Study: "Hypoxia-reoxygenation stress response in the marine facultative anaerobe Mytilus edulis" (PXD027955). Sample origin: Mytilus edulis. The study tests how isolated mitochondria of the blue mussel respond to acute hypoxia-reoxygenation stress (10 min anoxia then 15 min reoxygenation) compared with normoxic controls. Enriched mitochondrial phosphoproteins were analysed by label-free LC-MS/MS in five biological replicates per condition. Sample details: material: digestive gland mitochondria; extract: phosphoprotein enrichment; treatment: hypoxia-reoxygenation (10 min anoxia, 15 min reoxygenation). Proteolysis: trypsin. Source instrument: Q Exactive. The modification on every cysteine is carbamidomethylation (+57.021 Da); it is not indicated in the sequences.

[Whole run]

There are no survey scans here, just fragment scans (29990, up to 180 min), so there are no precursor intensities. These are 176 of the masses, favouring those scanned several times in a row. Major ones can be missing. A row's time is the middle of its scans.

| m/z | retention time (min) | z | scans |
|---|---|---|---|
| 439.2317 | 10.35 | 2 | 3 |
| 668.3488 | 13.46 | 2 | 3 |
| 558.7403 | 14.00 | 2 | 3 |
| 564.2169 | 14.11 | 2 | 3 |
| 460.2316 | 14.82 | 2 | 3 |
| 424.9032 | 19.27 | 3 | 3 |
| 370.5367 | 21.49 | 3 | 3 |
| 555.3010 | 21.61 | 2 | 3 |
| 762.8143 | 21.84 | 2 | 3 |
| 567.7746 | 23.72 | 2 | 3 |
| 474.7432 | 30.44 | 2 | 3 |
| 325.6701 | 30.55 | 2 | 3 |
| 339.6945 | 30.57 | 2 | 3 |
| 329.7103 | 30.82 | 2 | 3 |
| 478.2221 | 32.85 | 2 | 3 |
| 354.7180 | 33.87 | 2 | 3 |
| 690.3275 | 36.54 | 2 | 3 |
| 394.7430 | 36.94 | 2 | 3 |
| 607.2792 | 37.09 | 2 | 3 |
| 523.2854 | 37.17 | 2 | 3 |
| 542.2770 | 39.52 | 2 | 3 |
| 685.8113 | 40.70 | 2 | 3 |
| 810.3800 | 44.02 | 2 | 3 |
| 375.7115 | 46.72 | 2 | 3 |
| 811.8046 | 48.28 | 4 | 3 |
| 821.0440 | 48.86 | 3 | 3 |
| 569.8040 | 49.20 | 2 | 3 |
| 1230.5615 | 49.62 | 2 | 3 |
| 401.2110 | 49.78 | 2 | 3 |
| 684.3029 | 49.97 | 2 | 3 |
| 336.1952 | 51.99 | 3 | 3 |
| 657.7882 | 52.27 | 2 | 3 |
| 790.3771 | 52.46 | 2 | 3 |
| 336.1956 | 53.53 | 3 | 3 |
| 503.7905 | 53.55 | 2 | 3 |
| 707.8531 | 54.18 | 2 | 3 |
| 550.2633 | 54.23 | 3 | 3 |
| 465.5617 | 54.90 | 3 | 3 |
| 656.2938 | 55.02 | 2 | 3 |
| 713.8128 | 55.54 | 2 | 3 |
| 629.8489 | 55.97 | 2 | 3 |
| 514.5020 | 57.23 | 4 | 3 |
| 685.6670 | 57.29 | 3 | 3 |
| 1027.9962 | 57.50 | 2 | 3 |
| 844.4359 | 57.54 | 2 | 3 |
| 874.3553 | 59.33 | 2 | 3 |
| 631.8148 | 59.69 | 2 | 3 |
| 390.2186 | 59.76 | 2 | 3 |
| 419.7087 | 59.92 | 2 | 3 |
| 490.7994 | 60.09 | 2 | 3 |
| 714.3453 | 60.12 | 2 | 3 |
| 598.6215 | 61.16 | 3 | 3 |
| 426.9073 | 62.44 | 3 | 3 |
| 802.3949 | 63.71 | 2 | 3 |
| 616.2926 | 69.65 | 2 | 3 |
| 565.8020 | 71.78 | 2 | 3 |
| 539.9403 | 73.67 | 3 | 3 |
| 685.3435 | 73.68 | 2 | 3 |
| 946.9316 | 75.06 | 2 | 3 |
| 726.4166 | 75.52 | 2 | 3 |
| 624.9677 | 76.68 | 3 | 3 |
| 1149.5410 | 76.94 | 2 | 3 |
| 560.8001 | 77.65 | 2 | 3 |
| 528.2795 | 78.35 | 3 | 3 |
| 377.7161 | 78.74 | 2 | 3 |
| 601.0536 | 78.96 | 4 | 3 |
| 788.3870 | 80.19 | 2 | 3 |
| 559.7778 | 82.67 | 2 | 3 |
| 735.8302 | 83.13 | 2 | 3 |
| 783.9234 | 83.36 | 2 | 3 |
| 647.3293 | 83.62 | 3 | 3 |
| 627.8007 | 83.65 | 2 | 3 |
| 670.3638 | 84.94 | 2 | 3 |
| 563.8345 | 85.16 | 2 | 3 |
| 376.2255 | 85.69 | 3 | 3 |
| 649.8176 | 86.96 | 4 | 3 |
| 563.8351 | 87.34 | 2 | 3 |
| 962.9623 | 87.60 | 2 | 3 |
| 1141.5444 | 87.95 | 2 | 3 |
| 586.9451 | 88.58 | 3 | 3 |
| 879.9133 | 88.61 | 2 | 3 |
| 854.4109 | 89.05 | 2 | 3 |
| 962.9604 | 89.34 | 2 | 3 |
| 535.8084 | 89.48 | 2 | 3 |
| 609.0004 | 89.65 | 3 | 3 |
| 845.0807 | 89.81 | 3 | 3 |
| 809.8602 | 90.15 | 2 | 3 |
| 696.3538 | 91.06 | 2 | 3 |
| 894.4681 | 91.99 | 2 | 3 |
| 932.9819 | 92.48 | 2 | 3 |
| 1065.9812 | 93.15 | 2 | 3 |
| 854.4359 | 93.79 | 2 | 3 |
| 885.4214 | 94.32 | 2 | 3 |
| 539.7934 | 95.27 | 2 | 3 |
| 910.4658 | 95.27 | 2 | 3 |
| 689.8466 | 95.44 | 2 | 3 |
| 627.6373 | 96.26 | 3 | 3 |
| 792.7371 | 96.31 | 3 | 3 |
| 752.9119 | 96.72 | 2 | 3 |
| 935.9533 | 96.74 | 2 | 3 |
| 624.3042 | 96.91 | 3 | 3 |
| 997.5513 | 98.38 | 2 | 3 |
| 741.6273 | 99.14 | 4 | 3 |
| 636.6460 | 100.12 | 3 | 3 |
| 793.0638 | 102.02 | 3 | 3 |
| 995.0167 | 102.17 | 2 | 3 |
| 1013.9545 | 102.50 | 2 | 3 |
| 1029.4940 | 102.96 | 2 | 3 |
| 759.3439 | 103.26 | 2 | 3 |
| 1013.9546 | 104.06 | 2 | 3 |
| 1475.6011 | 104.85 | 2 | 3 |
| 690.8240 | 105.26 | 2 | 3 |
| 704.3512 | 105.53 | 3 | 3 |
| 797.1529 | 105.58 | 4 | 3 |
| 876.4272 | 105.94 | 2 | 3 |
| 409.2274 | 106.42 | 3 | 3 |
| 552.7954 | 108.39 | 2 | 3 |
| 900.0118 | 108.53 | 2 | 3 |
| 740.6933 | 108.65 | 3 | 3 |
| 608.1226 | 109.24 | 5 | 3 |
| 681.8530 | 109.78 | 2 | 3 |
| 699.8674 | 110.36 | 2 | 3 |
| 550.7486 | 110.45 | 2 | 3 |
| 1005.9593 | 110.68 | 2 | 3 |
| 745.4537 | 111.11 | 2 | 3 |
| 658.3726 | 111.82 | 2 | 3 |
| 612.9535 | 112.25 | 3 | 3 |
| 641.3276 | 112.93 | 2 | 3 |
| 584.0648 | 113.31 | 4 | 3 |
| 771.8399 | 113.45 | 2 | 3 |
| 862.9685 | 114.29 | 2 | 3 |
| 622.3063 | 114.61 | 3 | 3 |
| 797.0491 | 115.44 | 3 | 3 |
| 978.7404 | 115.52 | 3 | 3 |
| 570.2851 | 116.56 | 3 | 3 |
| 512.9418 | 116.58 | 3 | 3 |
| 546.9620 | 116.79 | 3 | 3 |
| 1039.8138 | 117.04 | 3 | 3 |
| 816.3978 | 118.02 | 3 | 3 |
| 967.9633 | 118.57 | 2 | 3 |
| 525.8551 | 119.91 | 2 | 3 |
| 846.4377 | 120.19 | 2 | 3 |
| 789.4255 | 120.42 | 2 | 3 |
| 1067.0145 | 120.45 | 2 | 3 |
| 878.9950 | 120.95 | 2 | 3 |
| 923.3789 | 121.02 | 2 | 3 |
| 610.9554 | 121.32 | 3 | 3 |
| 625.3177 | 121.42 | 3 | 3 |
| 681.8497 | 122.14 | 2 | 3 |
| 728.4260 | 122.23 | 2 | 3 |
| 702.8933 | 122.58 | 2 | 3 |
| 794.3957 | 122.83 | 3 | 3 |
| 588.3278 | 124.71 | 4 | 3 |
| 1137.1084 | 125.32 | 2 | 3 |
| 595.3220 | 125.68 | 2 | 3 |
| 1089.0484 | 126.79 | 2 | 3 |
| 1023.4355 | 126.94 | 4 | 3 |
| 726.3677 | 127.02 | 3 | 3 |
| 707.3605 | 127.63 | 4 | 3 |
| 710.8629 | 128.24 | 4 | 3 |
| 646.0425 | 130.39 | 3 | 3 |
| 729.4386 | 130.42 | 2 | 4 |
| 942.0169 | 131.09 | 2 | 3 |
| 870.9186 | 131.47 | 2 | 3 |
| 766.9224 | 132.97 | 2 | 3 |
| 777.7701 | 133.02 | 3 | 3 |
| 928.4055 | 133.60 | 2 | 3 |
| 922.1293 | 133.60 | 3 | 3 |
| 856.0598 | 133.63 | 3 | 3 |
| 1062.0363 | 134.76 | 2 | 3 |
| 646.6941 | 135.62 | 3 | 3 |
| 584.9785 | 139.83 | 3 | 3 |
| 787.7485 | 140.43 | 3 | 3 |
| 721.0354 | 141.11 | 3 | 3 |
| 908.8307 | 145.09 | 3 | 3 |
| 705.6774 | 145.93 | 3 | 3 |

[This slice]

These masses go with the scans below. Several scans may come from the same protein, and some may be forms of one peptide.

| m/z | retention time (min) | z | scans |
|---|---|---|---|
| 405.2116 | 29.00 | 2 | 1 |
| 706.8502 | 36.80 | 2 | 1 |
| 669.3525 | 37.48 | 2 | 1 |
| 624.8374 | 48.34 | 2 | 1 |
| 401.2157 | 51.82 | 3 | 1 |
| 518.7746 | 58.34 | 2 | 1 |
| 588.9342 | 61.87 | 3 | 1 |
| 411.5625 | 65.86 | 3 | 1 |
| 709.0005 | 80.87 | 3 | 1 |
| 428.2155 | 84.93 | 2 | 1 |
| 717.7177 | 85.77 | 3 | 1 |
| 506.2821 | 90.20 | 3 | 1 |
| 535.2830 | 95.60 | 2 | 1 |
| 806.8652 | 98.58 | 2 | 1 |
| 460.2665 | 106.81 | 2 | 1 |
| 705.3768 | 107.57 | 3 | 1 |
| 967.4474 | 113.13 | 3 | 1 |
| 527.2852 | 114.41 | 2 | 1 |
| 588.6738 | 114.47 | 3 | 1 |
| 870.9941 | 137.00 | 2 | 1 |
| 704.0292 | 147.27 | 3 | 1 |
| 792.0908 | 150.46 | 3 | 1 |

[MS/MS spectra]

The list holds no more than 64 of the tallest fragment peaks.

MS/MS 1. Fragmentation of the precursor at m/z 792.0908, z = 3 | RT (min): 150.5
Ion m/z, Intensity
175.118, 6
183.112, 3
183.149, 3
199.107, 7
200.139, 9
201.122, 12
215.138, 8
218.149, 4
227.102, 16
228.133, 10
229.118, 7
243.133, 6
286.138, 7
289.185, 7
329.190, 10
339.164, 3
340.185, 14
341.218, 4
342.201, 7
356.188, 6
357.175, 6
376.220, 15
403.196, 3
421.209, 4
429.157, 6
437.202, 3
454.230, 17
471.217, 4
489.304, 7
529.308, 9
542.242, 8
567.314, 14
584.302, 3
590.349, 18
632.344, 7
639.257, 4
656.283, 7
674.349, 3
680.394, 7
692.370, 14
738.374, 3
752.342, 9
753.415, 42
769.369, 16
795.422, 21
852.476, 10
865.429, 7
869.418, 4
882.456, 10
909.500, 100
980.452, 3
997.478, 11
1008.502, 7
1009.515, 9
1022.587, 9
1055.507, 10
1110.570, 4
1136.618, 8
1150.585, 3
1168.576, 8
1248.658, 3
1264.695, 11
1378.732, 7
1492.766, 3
Marked peaks: 218.149 y2 +AK, 289.185 y3 +A, 376.220 y4 +S, 489.304 y5 +L, 590.349 y6 +T, 753.415 y7 +Y, 852.476 y8 +V, 909.500 y9 +G, 1022.587 y10 +I, 1136.618 y11 +N, 1264.695 y13 +GA, 429.157 b4, 542.242 b5 +L, 656.283 b6 +N, 769.369 b7 +L, 882.456 b8 +I, 997.478 b9 +D, 1110.570 b10 +I, 200.139 y2-H2O, 201.122 y2-NH3, 680.394 y14-H2O++, 639.257 b6-NH3, 752.342 b7-NH3, 865.429 b8-NH3, 980.452 b9-NH3, 199.107 internal-PE-CO, 215.138 internal-TL, 227.102 internal-PE, 228.133 internal-LN, 229.118 internal-ID, 243.133 internal-EL, 286.138 internal-DIG, 339.164 internal-ELN-H2O, 340.185 internal-PEL, 341.218 internal-LNL, 342.201 internal-LID, 357.175 internal-ELN, 421.209 internal-GVYT, 454.230 internal-PELN, 567.314 internal-PELNL
Rank 1: SDPELNLIDIGANIGVYTLSAAK
Match confidence: 99%
Not ruled out: -
Protein: Methyltransferase FkbM domain-containing protein (MEDL_57138, A0A8S3URS7)

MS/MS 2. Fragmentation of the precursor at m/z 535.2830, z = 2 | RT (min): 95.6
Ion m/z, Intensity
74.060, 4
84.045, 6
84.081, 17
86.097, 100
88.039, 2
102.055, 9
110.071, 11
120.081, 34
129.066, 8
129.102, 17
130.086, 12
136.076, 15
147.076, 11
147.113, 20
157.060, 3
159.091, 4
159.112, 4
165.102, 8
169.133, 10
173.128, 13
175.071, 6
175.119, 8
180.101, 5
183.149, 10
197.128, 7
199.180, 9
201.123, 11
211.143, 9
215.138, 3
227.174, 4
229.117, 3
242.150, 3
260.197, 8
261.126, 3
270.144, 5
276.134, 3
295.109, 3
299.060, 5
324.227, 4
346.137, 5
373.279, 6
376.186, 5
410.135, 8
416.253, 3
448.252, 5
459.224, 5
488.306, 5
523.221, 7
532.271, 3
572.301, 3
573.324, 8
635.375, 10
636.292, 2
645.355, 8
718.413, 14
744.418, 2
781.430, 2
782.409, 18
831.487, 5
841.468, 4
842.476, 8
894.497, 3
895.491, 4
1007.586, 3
Marked peaks: 147.113 y1 +K, 260.197 y2 +L, 373.279 y3 +L, 488.306 y4 +D, 635.375 y5 +F, 782.409 y6 +M[Oxidation], 895.491 y7 +I, 448.252 y7++, 175.071 b2 +SS, 129.102 y1-H2O, 130.086 y1-NH3, 718.413 y6-CH4SO, 416.253 y7-CH4SO++, 157.060 b2-H2O, 270.144 b3-H2O, 147.076 a2, 173.128 internal-SI-CO, 199.180 internal-LL-CO, 201.123 internal-SI, 227.174 internal-LL, 229.117 internal-DL, 261.126 internal-IM[Oxidation], 295.109 internal-M[Oxidation]F, 376.186 internal-FDL, 410.135 internal-M[Oxidation]FD, 523.221 internal-IM[Oxidation]FD, 84.081 imm(K-NH3), 86.097 imm(L/I), 88.039 imm(D), 120.081 imm(F)
Rank 1: SSIM[Oxidation]FDLLK
Match confidence: 99%
Not ruled out: -
Protein: Methyltransferase FkbM domain-containing protein (MEDL_57138, A0A8S3URS7)

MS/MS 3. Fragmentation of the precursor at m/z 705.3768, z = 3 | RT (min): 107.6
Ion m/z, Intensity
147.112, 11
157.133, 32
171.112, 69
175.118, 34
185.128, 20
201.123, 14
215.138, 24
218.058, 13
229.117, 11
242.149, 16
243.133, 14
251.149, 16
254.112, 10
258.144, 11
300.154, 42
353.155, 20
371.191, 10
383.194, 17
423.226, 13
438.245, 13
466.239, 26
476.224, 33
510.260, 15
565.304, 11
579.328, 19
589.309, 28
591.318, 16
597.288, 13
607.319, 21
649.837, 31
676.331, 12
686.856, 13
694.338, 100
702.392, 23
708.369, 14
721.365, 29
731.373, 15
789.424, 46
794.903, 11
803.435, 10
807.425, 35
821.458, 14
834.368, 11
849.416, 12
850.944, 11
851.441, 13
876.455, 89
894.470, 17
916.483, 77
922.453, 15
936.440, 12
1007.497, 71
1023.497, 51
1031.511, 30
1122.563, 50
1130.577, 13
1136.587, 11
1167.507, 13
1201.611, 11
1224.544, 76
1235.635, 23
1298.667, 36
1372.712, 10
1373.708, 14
Marked peaks: 147.112 y1 +K, 423.226 y3 +FE, 510.260 y4 +S, 597.288 y5 +S, 694.338 y6 +P, 807.425 y7 +L, 922.453 y8 +D, 1023.497 y9 +T, 1122.563 y10 +V, 1235.635 y11 +L, 1372.712 y12 +H, 686.856 y12++, 850.944 y15++ +ISQ, 171.112 b2 +AV, 300.154 b3 +E, 258.144 y2-H2O, 676.331 y6-H2O, 789.424 y7-H2O, 353.155 internal-SQH, 466.239 internal-ISQH, 851.441 y15++ isotope, 1373.708 y12 isotope
Rank 1: AVEIISQHLVTDLPSSFEK picked at isotope +1
Match confidence: 95%
Not ruled out: -
Protein: SCP2 (MEDL_53388, A0A8S3UEM4)

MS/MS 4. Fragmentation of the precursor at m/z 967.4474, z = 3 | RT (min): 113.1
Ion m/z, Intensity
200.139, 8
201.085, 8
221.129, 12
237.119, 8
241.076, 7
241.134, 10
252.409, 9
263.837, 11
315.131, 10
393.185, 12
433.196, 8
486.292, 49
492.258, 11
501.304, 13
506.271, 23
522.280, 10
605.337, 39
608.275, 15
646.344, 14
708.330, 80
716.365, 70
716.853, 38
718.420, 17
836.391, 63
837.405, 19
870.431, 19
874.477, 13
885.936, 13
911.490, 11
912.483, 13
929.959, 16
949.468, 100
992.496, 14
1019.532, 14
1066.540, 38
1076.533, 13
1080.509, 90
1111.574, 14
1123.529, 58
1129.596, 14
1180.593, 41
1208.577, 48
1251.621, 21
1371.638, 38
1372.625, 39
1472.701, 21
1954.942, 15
Marked peaks: 433.196 y3 +EER, 708.330 y5 +FQ, 836.391 y6 +Q, 949.468 y7 +L, 1080.509 y8 +M, 1208.577 y9 +Q, 1371.638 y10 +Y, 1472.701 y11 +T, 492.258 b5, 605.337 b6 +I, 718.420 b7 +I, 1019.532 b10 +GDE, 1076.533 b11 +G, 393.185 internal-PASH, 506.271 internal-PASHI
Rank 1: VPASHIIGDEGM[Oxidation]GFTYQMLQFQEER picked at isotope +1
Match confidence: 99%
Not ruled out: -
Protein: AtuD (MEDL_7309, A0A8S3Q7W6)

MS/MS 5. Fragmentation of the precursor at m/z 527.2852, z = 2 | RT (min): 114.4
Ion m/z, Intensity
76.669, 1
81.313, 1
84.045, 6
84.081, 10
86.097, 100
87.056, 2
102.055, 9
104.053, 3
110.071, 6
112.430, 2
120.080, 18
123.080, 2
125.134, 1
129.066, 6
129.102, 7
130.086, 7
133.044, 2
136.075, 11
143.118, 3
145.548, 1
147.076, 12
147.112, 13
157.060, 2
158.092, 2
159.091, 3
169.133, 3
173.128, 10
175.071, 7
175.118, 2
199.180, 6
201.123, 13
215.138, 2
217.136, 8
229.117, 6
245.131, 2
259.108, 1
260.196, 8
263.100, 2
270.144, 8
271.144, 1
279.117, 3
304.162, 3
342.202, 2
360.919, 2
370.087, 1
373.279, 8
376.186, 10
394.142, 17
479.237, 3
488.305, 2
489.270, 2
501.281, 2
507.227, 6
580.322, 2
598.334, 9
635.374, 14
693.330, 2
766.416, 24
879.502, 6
Compared with scan 2, this peptide measures about 16.00 Da lighter. Recurring here: that scan's b2, y1, y2, y3, y4 and y5. Shifted by that mass: scan 2's y6 to 766.416, y7 to 879.502.
Marked peaks: 147.112 y1 +K, 260.196 y2 +L, 373.279 y3 +L, 488.305 y4 +D, 635.374 y5 +F, 766.416 y6 +M, 879.502 y7 +I, 175.071 b2 +SS, 129.102 y1-H2O, 130.086 y1-NH3, 157.060 b2-H2O, 270.144 b3-H2O, 147.076 a2, 173.128 internal-SI-CO, 201.123 internal-SI, 217.136 internal-IM-CO, 229.117 internal-DL, 245.131 internal-IM, 263.100 internal-FD, 279.117 internal-MF, 342.202 internal-DLL, 376.186 internal-FDL, 394.142 internal-MFD, 489.270 internal-FDLL, 507.227 internal-IMFD, 84.081 imm(K-NH3), 86.097 imm(L/I), 104.053 imm(M), 120.080 imm(F)
Rank 1: SSIMFDLLK
Match confidence: 99%
Not ruled out: -
Protein: Methyltransferase FkbM domain-containing protein (MEDL_57138, A0A8S3URS7)

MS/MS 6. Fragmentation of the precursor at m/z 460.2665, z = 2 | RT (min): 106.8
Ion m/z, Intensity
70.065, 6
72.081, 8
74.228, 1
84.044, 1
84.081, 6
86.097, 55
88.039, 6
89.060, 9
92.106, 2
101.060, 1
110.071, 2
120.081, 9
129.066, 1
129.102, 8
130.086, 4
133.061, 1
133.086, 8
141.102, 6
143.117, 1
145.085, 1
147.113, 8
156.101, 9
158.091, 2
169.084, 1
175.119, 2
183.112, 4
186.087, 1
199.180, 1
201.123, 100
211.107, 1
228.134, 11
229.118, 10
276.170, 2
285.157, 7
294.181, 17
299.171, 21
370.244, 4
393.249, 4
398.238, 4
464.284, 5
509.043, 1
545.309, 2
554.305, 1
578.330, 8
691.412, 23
Marked peaks: 147.113 y1 +K, 294.181 y2 +F, 393.249 y3 +V, 464.284 y4 +A, 578.330 y5 +N, 691.412 y6 +L, 229.118 b2 +DI, 129.102 y1-H2O, 130.086 y1-NH3, 276.170 y2-H2O, 211.107 b2-H2O, 88.039 a1, 201.123 a2, 158.091 internal-NA-CO, 186.087 internal-NA, 228.134 internal-LN, 285.157 internal-NAV, 299.171 internal-LNA, 398.238 internal-LNAV, 72.081 imm(V), 84.081 imm(K-NH3), 86.097 imm(L/I), 120.081 imm(F)
Rank 1: DILNAVFK
Match confidence: 99%
Not ruled out: -
Protein: CAPNN (MEDL_14116, A0A8S3QR75)

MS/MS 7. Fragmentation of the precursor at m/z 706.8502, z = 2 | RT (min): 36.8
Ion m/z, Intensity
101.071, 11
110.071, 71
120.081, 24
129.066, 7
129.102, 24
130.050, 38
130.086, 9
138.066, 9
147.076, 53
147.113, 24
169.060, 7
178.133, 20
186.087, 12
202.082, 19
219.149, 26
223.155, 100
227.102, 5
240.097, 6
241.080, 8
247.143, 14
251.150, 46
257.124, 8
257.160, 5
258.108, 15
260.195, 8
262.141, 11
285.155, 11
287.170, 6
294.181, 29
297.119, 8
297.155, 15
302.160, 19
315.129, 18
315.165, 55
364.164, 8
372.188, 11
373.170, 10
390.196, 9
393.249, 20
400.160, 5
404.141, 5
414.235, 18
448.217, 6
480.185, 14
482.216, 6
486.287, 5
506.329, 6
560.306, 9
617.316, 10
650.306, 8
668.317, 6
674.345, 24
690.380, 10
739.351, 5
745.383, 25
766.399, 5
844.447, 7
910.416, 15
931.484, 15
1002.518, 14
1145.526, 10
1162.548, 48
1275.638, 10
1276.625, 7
Marked peaks: 147.113 y1 +K, 262.141 y2 +D, 390.196 y3 +Q, 560.306 y5 +GL, 617.316 y6 +G, 674.345 y7 +G, 745.383 y8 +A, 844.447 y9 +V, 931.484 y10 +S, 1002.518 y11 +A, 1162.548 y12 +C, 1275.638 y13 +I, 251.150 b2 +HI, 482.216 b4 +CA, 668.317 b6 +SV, 739.351 b7 +A, 910.416 b10 +GGG, 129.102 y1-H2O, 130.086 y1-NH3, 372.188 y3-H2O, 373.170 y3-NH3, 1145.526 y12-NH3, 650.306 b6-H2O, 223.155 a2, 129.066 internal-AG, 186.087 internal-AGG, 285.155 internal-VAGG, 315.165 internal-SVAG, 101.071 imm(Q), 110.071 imm(H)
Rank 1: HICASVAGGGLQDK
Match confidence: 99%
Not ruled out: -
Protein: Methyltransferase FkbM domain-containing protein (MEDL_57138, A0A8S3URS7)

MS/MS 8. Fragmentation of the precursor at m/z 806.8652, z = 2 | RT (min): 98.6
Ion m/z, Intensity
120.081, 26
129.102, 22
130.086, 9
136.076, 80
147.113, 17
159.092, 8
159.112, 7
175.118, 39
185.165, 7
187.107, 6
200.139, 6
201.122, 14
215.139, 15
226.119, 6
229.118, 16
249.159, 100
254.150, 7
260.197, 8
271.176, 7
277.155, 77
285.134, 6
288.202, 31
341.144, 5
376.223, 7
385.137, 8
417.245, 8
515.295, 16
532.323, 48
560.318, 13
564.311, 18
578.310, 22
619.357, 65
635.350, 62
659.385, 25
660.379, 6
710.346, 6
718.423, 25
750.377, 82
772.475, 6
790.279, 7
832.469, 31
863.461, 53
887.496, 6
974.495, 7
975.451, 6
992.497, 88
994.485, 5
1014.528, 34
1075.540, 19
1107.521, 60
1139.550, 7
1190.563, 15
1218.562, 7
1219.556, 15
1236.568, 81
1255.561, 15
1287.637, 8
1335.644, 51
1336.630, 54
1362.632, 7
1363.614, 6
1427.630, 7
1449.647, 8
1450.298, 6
Marked peaks: 175.118 y1 +R, 288.202 y2 +L, 417.245 y3 +E, 564.311 y4 +F, 635.350 y5 +A, 750.377 y6 +D, 863.461 y7 +I, 992.497 y8 +E, 187.107 b2 +VS, 271.176 y2-NH3, 974.495 y8-H2O, 1075.540 y9-CH4SO, 1190.563 y10-CH4SO, 1449.647 y13-CH4SO, 226.119 b3-H2O, 341.144 b4-H2O, 159.112 a2, 120.081 imm(F)
Rank 1: VSGDDM[Oxidation]EIDAFELR
Match confidence: 99%
Not ruled out: -
Protein: CAPNN (MEDL_14116, A0A8S3QR75)

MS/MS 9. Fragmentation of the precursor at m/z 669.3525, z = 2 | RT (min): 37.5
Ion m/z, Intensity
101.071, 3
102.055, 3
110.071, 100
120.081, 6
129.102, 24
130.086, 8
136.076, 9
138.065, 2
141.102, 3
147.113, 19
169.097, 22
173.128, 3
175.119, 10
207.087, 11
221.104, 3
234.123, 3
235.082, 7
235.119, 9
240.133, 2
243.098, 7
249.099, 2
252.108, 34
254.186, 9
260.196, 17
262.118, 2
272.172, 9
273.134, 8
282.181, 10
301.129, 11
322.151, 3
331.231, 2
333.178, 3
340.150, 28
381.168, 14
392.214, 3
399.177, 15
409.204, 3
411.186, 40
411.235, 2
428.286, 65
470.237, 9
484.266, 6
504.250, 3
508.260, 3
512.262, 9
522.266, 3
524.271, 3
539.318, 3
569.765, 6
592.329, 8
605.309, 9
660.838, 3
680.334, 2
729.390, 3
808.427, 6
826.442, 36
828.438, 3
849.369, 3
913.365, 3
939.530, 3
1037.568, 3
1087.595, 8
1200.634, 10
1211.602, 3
Marked peaks: 147.113 y1 +K, 392.214 y4 +SSA, 592.329 y6 +SL, 729.390 y7 +H, 826.442 y8 +P, 939.530 y9 +I, 1200.634 y11 +NF, 252.108 b2 +HN, 399.177 b3 +F, 512.262 b4 +I, 129.102 y1-H2O, 130.086 y1-NH3, 808.427 y8-H2O, 235.082 b2-NH3, 381.168 b3-H2O, 508.260 b9-H2O++, 484.266 a4, 660.838 parent-NH3++, 234.123 internal-NF-CO, 235.119 internal-PH, 262.118 internal-NF, 322.151 internal-PHS, 522.266 internal-PHSLS, 110.071 imm(H), 120.081 imm(F)
Rank 1: HNFIPHSLSSAK
Match confidence: 99%
Not ruled out: -
Protein: Methyltransferase FkbM domain-containing protein (MEDL_57138, A0A8S3URS7)

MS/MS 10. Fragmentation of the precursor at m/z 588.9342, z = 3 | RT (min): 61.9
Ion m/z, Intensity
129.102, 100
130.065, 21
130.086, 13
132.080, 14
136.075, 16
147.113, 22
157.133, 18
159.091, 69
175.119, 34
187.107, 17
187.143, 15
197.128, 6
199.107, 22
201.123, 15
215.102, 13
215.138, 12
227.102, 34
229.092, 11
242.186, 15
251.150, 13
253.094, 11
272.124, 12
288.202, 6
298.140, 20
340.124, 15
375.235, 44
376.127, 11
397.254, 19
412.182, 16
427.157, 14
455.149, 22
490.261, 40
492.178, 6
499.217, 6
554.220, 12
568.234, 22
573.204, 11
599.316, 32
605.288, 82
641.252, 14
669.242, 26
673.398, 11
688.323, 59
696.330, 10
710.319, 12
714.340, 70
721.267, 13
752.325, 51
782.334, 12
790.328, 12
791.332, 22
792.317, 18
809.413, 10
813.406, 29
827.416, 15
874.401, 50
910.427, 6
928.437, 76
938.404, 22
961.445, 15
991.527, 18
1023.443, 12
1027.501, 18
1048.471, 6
Marked peaks: 147.113 y1 +K, 397.254 y3 +HI, 599.316 y5 +SD, 714.340 y6 +D, 813.406 y7 +V, 928.437 y8 +D, 1027.501 y9 +V, 229.092 b2 +NN, 376.127 b3 +M[Oxidation], 129.102 y1-H2O, 130.086 y1-NH3, 242.186 y2-H2O, 696.330 y6-H2O, 910.427 y8-H2O, 573.204 b6-H2O, 721.267 b7-NH3, 340.124 internal-SDH, 455.149 internal-DSDH
Rank 1: NNM[Oxidation]GGTFVDVDSDHIK
Match confidence: 99%
Not ruled out: -
Protein: Methyltransferase FkbM domain-containing protein (MEDL_57138, A0A8S3URS7)

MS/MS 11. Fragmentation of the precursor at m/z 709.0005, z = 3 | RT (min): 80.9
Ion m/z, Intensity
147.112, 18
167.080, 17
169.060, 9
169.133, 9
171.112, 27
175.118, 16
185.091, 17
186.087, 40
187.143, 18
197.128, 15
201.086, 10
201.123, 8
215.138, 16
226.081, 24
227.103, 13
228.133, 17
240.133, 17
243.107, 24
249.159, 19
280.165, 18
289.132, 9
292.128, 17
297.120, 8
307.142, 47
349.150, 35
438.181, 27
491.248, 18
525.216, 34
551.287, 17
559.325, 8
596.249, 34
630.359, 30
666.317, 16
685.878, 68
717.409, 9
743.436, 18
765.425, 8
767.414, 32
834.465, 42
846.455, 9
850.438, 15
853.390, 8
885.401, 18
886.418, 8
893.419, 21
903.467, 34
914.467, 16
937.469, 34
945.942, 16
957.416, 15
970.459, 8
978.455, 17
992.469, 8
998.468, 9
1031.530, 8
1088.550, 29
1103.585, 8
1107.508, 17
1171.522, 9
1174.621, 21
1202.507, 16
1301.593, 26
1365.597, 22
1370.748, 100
Marked peaks: 147.112 y1 +K, 307.142 y2 +C, 438.181 y3 +M, 525.216 y4 +S, 596.249 y5 +A, 957.416 y8 +TM[Oxidation]L, 1171.522 y10 +DV, 1365.597 y12 +GH, 885.401 y15++ +YIQ, 171.112 b2 +AV, 228.133 b3 +G, 289.132 y2-H2O, 893.419 y8-CH4SO, 1107.508 y10-CH4SO, 1301.593 y12-CH4SO, 349.150 internal-GQY
Rank 1: AVGQYIQGHDVTM[Oxidation]LASMCK
Match confidence: 99%
Not ruled out: -
Protein: AtuD (MEDL_7309, A0A8S3Q7W6)

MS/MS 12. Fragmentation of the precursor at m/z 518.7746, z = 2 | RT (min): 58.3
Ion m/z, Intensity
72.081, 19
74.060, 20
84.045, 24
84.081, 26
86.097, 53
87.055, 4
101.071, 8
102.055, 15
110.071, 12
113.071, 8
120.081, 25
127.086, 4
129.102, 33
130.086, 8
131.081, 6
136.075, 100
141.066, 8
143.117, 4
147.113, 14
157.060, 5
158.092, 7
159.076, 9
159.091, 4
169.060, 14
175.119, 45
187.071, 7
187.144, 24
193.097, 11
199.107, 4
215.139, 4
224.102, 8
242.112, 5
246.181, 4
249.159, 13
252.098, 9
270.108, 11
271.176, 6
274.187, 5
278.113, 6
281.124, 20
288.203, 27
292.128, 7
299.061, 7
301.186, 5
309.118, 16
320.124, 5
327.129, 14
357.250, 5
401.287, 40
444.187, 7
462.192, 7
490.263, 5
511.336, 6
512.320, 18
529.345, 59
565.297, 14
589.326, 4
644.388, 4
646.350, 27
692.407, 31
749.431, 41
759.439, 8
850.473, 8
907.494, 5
Marked peaks: 175.119 y1 +R, 288.203 y2 +I, 401.287 y3 +L, 529.345 y4 +Q, 692.407 y5 +Y, 749.431 y6 +G, 850.473 y7 +T, 907.494 y8 +G, 187.071 b2 +EG, 158.092 y1-NH3, 271.176 y2-NH3, 511.336 y4-H2O, 512.320 y4-NH3, 169.060 b2-H2O, 270.108 b3-H2O, 327.129 b4-H2O, 102.055 a1, 159.076 a2, 292.128 internal-YQ, 74.060 imm(T), 84.045 imm(E-H2O), 86.097 imm(L/I), 101.071 imm(Q), 136.075 imm(Y)
Rank 1: EGTGYQLIR
Match confidence: 99%
Not ruled out: -
Protein: SCP2 (MEDL_53388, A0A8S3UEM4)

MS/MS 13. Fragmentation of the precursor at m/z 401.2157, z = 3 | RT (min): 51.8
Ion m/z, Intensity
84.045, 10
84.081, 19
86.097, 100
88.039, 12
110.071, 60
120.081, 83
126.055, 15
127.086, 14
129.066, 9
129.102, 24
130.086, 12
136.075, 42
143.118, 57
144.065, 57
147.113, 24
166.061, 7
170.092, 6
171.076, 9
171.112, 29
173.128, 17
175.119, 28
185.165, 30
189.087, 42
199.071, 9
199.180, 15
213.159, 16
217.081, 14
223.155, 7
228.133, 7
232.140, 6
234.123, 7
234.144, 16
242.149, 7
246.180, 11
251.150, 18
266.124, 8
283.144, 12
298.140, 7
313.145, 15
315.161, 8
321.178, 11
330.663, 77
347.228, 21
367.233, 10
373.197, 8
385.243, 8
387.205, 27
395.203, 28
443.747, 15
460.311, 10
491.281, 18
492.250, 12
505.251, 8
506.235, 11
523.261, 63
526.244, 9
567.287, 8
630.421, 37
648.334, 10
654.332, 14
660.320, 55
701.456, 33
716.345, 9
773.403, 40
Marked peaks: 175.119 y1 +R, 232.140 y2 +G, 395.203 y3 +Y, 523.261 y4 +Q, 660.320 y5 +H, 330.663 y5++, 773.403 y6 +L, 387.205 y6++, 443.747 y7++ +I, 217.081 b2 +DT, 505.251 y4-H2O, 506.235 y4-NH3, 199.071 b2-H2O, 298.140 b3-H2O, 88.039 a1, 189.087 a2, 185.165 internal-VI-CO, 213.159 internal-VI, 223.155 internal-LH-CO, 251.150 internal-LH, 266.124 internal-HQ, 84.045 imm(Q-NH3), 86.097 imm(L/I), 110.071 imm(H), 136.075 imm(Y)
Rank 1: DTVILHQYGR
Match confidence: 99%
Not ruled out: -
Protein: Failed axon connections-like protein (MEDL_21561, A0A8S3RD17)

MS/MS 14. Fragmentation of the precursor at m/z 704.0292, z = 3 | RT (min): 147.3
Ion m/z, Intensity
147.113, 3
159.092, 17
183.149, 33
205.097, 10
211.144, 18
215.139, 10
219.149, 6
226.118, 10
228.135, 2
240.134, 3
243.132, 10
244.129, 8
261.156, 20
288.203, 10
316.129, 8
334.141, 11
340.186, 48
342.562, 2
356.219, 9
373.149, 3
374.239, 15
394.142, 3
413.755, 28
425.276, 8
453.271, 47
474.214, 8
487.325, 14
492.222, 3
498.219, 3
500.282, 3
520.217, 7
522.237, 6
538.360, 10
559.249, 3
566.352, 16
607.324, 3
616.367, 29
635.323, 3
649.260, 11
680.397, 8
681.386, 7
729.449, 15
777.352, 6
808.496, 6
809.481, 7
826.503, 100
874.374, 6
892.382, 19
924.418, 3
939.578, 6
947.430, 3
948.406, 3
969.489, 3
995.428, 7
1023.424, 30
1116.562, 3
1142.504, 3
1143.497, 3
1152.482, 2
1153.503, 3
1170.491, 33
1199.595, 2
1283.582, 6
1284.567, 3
Marked peaks: -
Rank 1: no confident match

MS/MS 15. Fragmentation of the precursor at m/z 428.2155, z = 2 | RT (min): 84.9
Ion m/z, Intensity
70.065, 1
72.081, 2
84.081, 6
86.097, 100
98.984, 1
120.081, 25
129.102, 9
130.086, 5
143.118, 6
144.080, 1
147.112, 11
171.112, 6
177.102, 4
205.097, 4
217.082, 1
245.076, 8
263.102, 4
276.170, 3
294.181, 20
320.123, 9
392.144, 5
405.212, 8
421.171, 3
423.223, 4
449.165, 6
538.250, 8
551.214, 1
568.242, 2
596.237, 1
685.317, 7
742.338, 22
Marked peaks: 147.112 y1 +K, 294.181 y2 +F, 423.223 y3 +E, 538.250 y4 +D, 685.317 y5 +F, 742.338 y6 +G, 171.112 b2 +LG, 129.102 y1-H2O, 130.086 y1-NH3, 276.170 y2-H2O, 405.212 y3-H2O, 143.118 a2, 177.102 internal-GF-CO, 205.097 internal-GF, 217.082 internal-DE-CO, 245.076 internal-DE, 263.102 internal-FD, 320.123 internal-GFD, 392.144 internal-FDE, 449.165 internal-GFDE, 84.081 imm(K-NH3), 86.097 imm(L/I), 120.081 imm(F)
Rank 1: LGFDEFK
Match confidence: 99%
Not ruled out: -
Protein: CAPNN (MEDL_14116, A0A8S3QR75)

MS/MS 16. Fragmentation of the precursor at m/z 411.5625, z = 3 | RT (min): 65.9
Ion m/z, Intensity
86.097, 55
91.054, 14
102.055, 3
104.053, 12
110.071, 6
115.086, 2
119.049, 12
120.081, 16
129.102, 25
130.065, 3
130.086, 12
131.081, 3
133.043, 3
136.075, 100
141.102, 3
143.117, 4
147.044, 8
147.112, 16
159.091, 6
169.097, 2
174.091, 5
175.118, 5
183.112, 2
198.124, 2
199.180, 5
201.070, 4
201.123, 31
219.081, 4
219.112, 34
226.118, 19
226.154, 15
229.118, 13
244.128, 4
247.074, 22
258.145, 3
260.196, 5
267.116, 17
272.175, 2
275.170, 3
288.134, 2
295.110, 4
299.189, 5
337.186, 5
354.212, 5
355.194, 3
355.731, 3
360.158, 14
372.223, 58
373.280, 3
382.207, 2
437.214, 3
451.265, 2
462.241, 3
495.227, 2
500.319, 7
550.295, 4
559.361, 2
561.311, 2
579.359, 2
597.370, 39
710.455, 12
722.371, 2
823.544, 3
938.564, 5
Marked peaks: 147.112 y1 +K, 275.170 y2 +Q, 372.223 y3 +P, 500.319 y4 +K, 597.370 y5 +P, 299.189 y5++, 710.455 y6 +L, 355.731 y6++, 823.544 y7 +I, 938.564 y8 +D, 295.110 b2 +YM, 129.102 y1-H2O, 130.086 y1-NH3, 258.145 y2-NH3, 354.212 y3-H2O, 355.194 y3-NH3, 267.116 a2, 198.124 internal-PQ-CO, 201.123 internal-DI-CO, 219.081 internal-MD-CO, 226.118 internal-PQ, 226.154 internal-PK, 229.118 internal-DI, 247.074 internal-MD, 360.158 internal-MDI, 451.265 internal-PKPQ, 86.097 imm(L/I), 104.053 imm(M), 136.075 imm(Y)
Rank 1: YMDILPKPQK
Match confidence: 99%
Not ruled out: -
Protein: AtuD (MEDL_7309, A0A8S3Q7W6)

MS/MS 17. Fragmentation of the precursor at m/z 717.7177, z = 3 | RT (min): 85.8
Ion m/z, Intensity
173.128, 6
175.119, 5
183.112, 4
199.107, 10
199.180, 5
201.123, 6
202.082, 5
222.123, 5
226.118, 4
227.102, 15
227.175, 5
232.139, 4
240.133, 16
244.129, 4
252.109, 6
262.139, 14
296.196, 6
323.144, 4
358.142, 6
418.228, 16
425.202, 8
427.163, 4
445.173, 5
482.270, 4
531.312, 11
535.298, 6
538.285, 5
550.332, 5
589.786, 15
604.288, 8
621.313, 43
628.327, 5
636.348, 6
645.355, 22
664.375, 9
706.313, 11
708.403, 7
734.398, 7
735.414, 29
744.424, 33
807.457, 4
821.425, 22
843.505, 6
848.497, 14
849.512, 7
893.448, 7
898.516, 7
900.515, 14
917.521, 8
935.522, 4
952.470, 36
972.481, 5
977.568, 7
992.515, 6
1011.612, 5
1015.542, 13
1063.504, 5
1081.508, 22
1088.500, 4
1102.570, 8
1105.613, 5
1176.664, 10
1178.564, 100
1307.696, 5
Marked peaks: 262.139 y2 +DK, 418.228 y4 +GV, 531.312 y5 +L, 645.355 y6 +N, 744.424 y7 +V, 900.515 y9 +GV, 1015.542 y10 +N[Deamidated], 1102.570 y11 +S, 201.123 b2 +VT, 550.332 b5 +LVH, 664.375 b6 +N, 735.414 b7 +A, 848.497 b8 +I, 935.522 b9 +S, 244.129 y2-H2O, 628.327 y6-NH3, 183.112 b2-H2O, 296.196 b3-H2O, 917.521 b9-H2O, 173.128 a2, 323.144 internal-HNA
Rank 1: VTLVHNAISNSN[Deamidated]GVVNLGVDK
Match confidence: 99%
Not ruled out: -
Protein: Methyltransferase FkbM domain-containing protein (MEDL_57138, A0A8S3URS7)

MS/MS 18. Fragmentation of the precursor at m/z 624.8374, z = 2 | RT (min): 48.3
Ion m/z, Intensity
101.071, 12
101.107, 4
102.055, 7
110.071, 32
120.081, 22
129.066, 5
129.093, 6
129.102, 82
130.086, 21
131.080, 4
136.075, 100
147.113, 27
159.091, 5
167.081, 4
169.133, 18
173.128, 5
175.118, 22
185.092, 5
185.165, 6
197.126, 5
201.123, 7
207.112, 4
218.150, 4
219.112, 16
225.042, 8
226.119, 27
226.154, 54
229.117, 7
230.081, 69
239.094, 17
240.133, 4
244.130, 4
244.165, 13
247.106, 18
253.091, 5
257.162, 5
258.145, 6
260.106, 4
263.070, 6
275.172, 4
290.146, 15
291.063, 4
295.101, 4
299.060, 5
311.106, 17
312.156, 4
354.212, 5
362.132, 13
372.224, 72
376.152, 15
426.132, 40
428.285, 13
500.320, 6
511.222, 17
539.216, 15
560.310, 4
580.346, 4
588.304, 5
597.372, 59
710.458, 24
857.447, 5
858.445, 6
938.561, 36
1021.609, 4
Relative to scan 16, the neutral mass is about 15.99 Da heavier. Shared peaks include scan 16's y1, y2, y3, y4, y5, y6 and y8. Moved by the same mass: that scan's b2 to 311.106.
Marked peaks: 147.113 y1 +K, 275.172 y2 +Q, 372.224 y3 +P, 500.320 y4 +K, 597.372 y5 +P, 710.458 y6 +L, 938.561 y8 +DI, 311.106 b2 +YM[Oxidation], 426.132 b3 +D, 539.216 b4 +I, 129.102 y1-H2O, 130.086 y1-NH3, 257.162 y2-H2O, 258.145 y2-NH3, 354.212 y3-H2O, 580.346 y5-NH3, 1021.609 y9-CH4SO, 247.106 b2-CH4SO, 362.132 b3-CH4SO, 588.304 b5-CH4SO, 511.222 a4, 201.123 internal-DI-CO, 226.119 internal-PQ, 226.154 internal-PK, 229.117 internal-DI, 263.070 internal-M[Oxidation]D, 376.152 internal-M[Oxidation]DI, 101.071 imm(Q), 101.107 imm(K), 136.075 imm(Y)
Rank 1: YM[Oxidation]DILPKPQK
Match confidence: 99%
Not ruled out: -
Protein: AtuD (MEDL_7309, A0A8S3Q7W6)

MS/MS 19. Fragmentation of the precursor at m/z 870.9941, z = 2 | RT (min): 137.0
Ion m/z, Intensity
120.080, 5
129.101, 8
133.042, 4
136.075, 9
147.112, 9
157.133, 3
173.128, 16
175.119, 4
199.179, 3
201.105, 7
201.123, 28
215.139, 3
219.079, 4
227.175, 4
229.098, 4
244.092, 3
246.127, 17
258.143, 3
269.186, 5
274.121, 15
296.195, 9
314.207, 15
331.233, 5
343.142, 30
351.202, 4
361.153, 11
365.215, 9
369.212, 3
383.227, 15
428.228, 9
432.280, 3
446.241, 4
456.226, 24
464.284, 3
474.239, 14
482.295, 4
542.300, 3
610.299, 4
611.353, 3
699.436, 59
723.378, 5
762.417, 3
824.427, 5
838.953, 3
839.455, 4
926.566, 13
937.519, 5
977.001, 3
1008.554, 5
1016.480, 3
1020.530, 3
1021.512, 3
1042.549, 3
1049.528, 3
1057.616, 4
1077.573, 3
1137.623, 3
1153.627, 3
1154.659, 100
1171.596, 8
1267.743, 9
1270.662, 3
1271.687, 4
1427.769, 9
Marked peaks: 147.112 y1 +K, 331.233 y3 +IA, 432.280 y4 +T, 699.436 y7 +PGI, 926.566 y9 +NL, 1057.616 y10 +M, 1154.659 y11 +P, 1267.743 y12 +L, 1427.769 y13 +C, 201.123 b2 +SL, 314.207 b3 +I, 474.239 b4 +C, 1042.549 b9, 129.101 y1-H2O, 1137.623 y11-NH3, 762.417 y14-NH3++, 296.195 b3-H2O, 456.226 b4-H2O, 173.128 a2, 446.241 a4, 199.179 internal-LI-CO, 201.105 internal-PM-CO, 215.139 internal-IT, 227.175 internal-LI, 229.098 internal-PM, 246.127 internal-IC-CO, 274.121 internal-IC, 343.142 internal-PMN, 369.212 internal-PGIT, 482.295 internal-PGITI, 610.299 internal-PMNLPG, 133.042 imm(C(cam))
Rank 1: SLICLPMNLPGITIAK
Match confidence: 99%
Not ruled out: -
Protein: AtuD (MEDL_7309, A0A8S3Q7W6)

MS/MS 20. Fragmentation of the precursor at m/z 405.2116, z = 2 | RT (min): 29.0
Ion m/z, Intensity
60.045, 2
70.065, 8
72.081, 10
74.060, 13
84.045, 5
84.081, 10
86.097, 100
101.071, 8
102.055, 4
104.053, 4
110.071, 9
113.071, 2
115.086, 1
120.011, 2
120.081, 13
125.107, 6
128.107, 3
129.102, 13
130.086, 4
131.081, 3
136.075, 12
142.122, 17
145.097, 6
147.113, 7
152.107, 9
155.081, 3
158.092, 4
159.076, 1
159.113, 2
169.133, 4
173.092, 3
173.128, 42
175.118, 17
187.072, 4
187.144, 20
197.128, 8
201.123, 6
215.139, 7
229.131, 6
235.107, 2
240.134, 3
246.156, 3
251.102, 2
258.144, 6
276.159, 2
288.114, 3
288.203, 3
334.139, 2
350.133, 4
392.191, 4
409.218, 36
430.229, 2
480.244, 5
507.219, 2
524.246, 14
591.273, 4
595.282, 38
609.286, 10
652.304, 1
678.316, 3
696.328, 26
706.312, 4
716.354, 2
Marked peaks: 175.118 y1 +R, 246.156 y2 +A, 409.218 y3 +Y, 524.246 y4 +D, 595.282 y5 +A, 696.328 y6 +T, 215.139 b2 +LT, 158.092 y1-NH3, 229.131 y2-NH3, 392.191 y3-NH3, 507.219 y4-NH3, 678.316 y6-H2O, 197.128 b2-H2O, 187.144 a2, 145.097 internal-TA-CO, 155.081 internal-TA-H2O, 159.076 internal-AD-CO, 173.092 internal-TA, 187.072 internal-AD, 235.107 internal-YA, 350.133 internal-ADY, 74.060 imm(T), 86.097 imm(L/I), 136.075 imm(Y)
Rank 1: LTADYAR
Match confidence: 99%
Not ruled out: -
Protein: AtuD (MEDL_7309, A0A8S3Q7W6)

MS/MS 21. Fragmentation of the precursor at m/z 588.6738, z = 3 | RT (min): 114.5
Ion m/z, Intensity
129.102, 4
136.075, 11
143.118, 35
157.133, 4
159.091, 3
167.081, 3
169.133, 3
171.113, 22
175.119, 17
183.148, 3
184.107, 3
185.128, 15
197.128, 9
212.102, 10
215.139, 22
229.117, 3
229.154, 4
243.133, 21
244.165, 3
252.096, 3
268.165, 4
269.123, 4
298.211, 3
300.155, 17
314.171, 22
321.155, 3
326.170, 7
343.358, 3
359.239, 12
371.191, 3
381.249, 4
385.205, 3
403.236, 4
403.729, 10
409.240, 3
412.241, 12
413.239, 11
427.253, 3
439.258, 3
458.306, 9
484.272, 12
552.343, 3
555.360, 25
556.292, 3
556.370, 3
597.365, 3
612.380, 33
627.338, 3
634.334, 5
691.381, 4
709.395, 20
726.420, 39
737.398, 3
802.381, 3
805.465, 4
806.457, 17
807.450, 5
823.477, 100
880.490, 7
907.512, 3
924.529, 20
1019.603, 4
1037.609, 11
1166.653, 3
Marked peaks: -
Rank 1: no reliable match

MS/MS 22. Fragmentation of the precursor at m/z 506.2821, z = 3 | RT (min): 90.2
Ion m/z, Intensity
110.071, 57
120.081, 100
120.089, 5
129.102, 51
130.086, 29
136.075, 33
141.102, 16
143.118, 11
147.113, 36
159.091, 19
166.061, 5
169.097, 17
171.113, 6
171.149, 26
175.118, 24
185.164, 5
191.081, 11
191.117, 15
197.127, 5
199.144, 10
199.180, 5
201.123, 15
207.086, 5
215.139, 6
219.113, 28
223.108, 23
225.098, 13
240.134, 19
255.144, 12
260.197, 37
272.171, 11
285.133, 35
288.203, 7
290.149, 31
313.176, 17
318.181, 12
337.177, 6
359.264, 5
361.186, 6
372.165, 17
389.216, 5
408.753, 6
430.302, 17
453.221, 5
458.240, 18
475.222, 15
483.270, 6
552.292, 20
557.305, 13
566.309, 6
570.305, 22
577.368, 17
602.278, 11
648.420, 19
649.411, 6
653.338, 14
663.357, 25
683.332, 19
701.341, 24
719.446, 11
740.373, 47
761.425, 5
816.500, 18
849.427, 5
Marked peaks: 147.113 y1 +K, 260.197 y2 +L, 359.264 y3 +V, 430.302 y4 +A, 577.368 y5 +F, 719.446 y7 +AA, 816.500 y8 +P, 408.753 y8++, 199.144 b2 +VV, 483.270 b4 +FH, 570.305 b5 +S, 701.341 b6 +M, 129.102 y1-H2O, 130.086 y1-NH3, 552.292 b5-H2O, 683.332 b6-H2O, 171.149 a2, 141.102 internal-PA-CO, 143.118 internal-AV-CO, 169.097 internal-PA, 171.113 internal-AV, 191.117 internal-AF-CO, 207.086 internal-HS-H2O, 219.113 internal-AF, 225.098 internal-HS, 240.134 internal-PAA, 285.133 internal-FH, 290.149 internal-AAF, 318.181 internal-FAV, 361.186 internal-AAFA, 372.165 internal-FHS, 389.216 internal-AFAV, 458.240 internal-PAAFA, 557.305 internal-PAAFAV, 110.071 imm(H), 120.081 imm(F)
Rank 1: VVFHSMPAAFAVLK
Match confidence: 99%
Not ruled out: -
Protein: Uncharacterized protein (MEDL_10603, A0A8S3QL15)

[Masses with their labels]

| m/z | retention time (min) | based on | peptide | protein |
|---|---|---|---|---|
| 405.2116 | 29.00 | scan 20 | LTADYAR | AtuD (A0A8S3Q7W6) |
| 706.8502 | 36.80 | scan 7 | HICASVAGGGLQDK | Methyltransferase FkbM domain-containing protein (A0A8S3URS7) |
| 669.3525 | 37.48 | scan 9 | HNFIPHSLSSAK | Methyltransferase FkbM domain-containing protein (A0A8S3URS7) |
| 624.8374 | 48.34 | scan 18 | YM[Oxidation]DILPKPQK | AtuD (A0A8S3Q7W6) |
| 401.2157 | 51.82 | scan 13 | DTVILHQYGR | Failed axon connections-like protein (A0A8S3RD17) |
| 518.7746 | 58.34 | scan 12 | EGTGYQLIR | SCP2 (A0A8S3UEM4) |
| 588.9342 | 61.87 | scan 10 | NNM[Oxidation]GGTFVDVDSDHIK | Methyltransferase FkbM domain-containing protein (A0A8S3URS7) |
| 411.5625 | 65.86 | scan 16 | YMDILPKPQK | AtuD (A0A8S3Q7W6) |
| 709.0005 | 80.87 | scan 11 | AVGQYIQGHDVTM[Oxidation]LASMCK | AtuD (A0A8S3Q7W6) |
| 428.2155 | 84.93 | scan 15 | LGFDEFK | CAPNN (A0A8S3QR75) |
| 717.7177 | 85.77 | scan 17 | VTLVHNAISNSN[Deamidated]GVVNLGVDK | Methyltransferase FkbM domain-containing protein (A0A8S3URS7) |
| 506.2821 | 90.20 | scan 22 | VVFHSMPAAFAVLK | Uncharacterized protein (A0A8S3QL15) |
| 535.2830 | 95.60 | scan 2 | SSIM[Oxidation]FDLLK | Methyltransferase FkbM domain-containing protein (A0A8S3URS7) |
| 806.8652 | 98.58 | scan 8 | VSGDDM[Oxidation]EIDAFELR | CAPNN (A0A8S3QR75) |
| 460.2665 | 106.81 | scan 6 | DILNAVFK | CAPNN (A0A8S3QR75) |
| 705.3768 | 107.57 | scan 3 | AVEIISQHLVTDLPSSFEK picked at isotope +1 | SCP2 (A0A8S3UEM4) |
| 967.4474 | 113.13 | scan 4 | VPASHIIGDEGM[Oxidation]GFTYQMLQFQEER picked at isotope +1 | AtuD (A0A8S3Q7W6) |
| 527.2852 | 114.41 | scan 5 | SSIMFDLLK | Methyltransferase FkbM domain-containing protein (A0A8S3URS7) |
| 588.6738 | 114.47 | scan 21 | unlabelled | - |
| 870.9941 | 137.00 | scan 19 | SLICLPMNLPGITIAK | AtuD (A0A8S3Q7W6) |
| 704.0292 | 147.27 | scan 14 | unlabelled | - |
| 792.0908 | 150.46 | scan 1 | SDPELNLIDIGANIGVYTLSAAK | Methyltransferase FkbM domain-containing protein (A0A8S3URS7) |

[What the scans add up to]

- Scans 1, 2, 5, 7, 9, 10 and 17: 6 peptides of Methyltransferase FkbM domain-containing protein (MEDL_57138, A0A8S3URS7). These scans cover residues 122-153, 170-220 and 306-317 of its 338 residues.
- Scans 3 and 12: 2 peptides of SCP2 (MEDL_53388, A0A8S3UEM4). These scans cover residues 71-89 and 143-151 of its 242 residues.
- Scans 4, 11, 16, 18, 19 and 20: 5 peptides of AtuD (MEDL_7309, A0A8S3Q7W6). These scans cover residues 218-233, 255-279, 296-302, 338-356 and 412-421 of its 423 residues.
- Scans 6, 8 and 15: 3 peptides of CAPNN (MEDL_14116, A0A8S3QR75). These scans cover residues 495-516 and 544-550 of its 653 residues.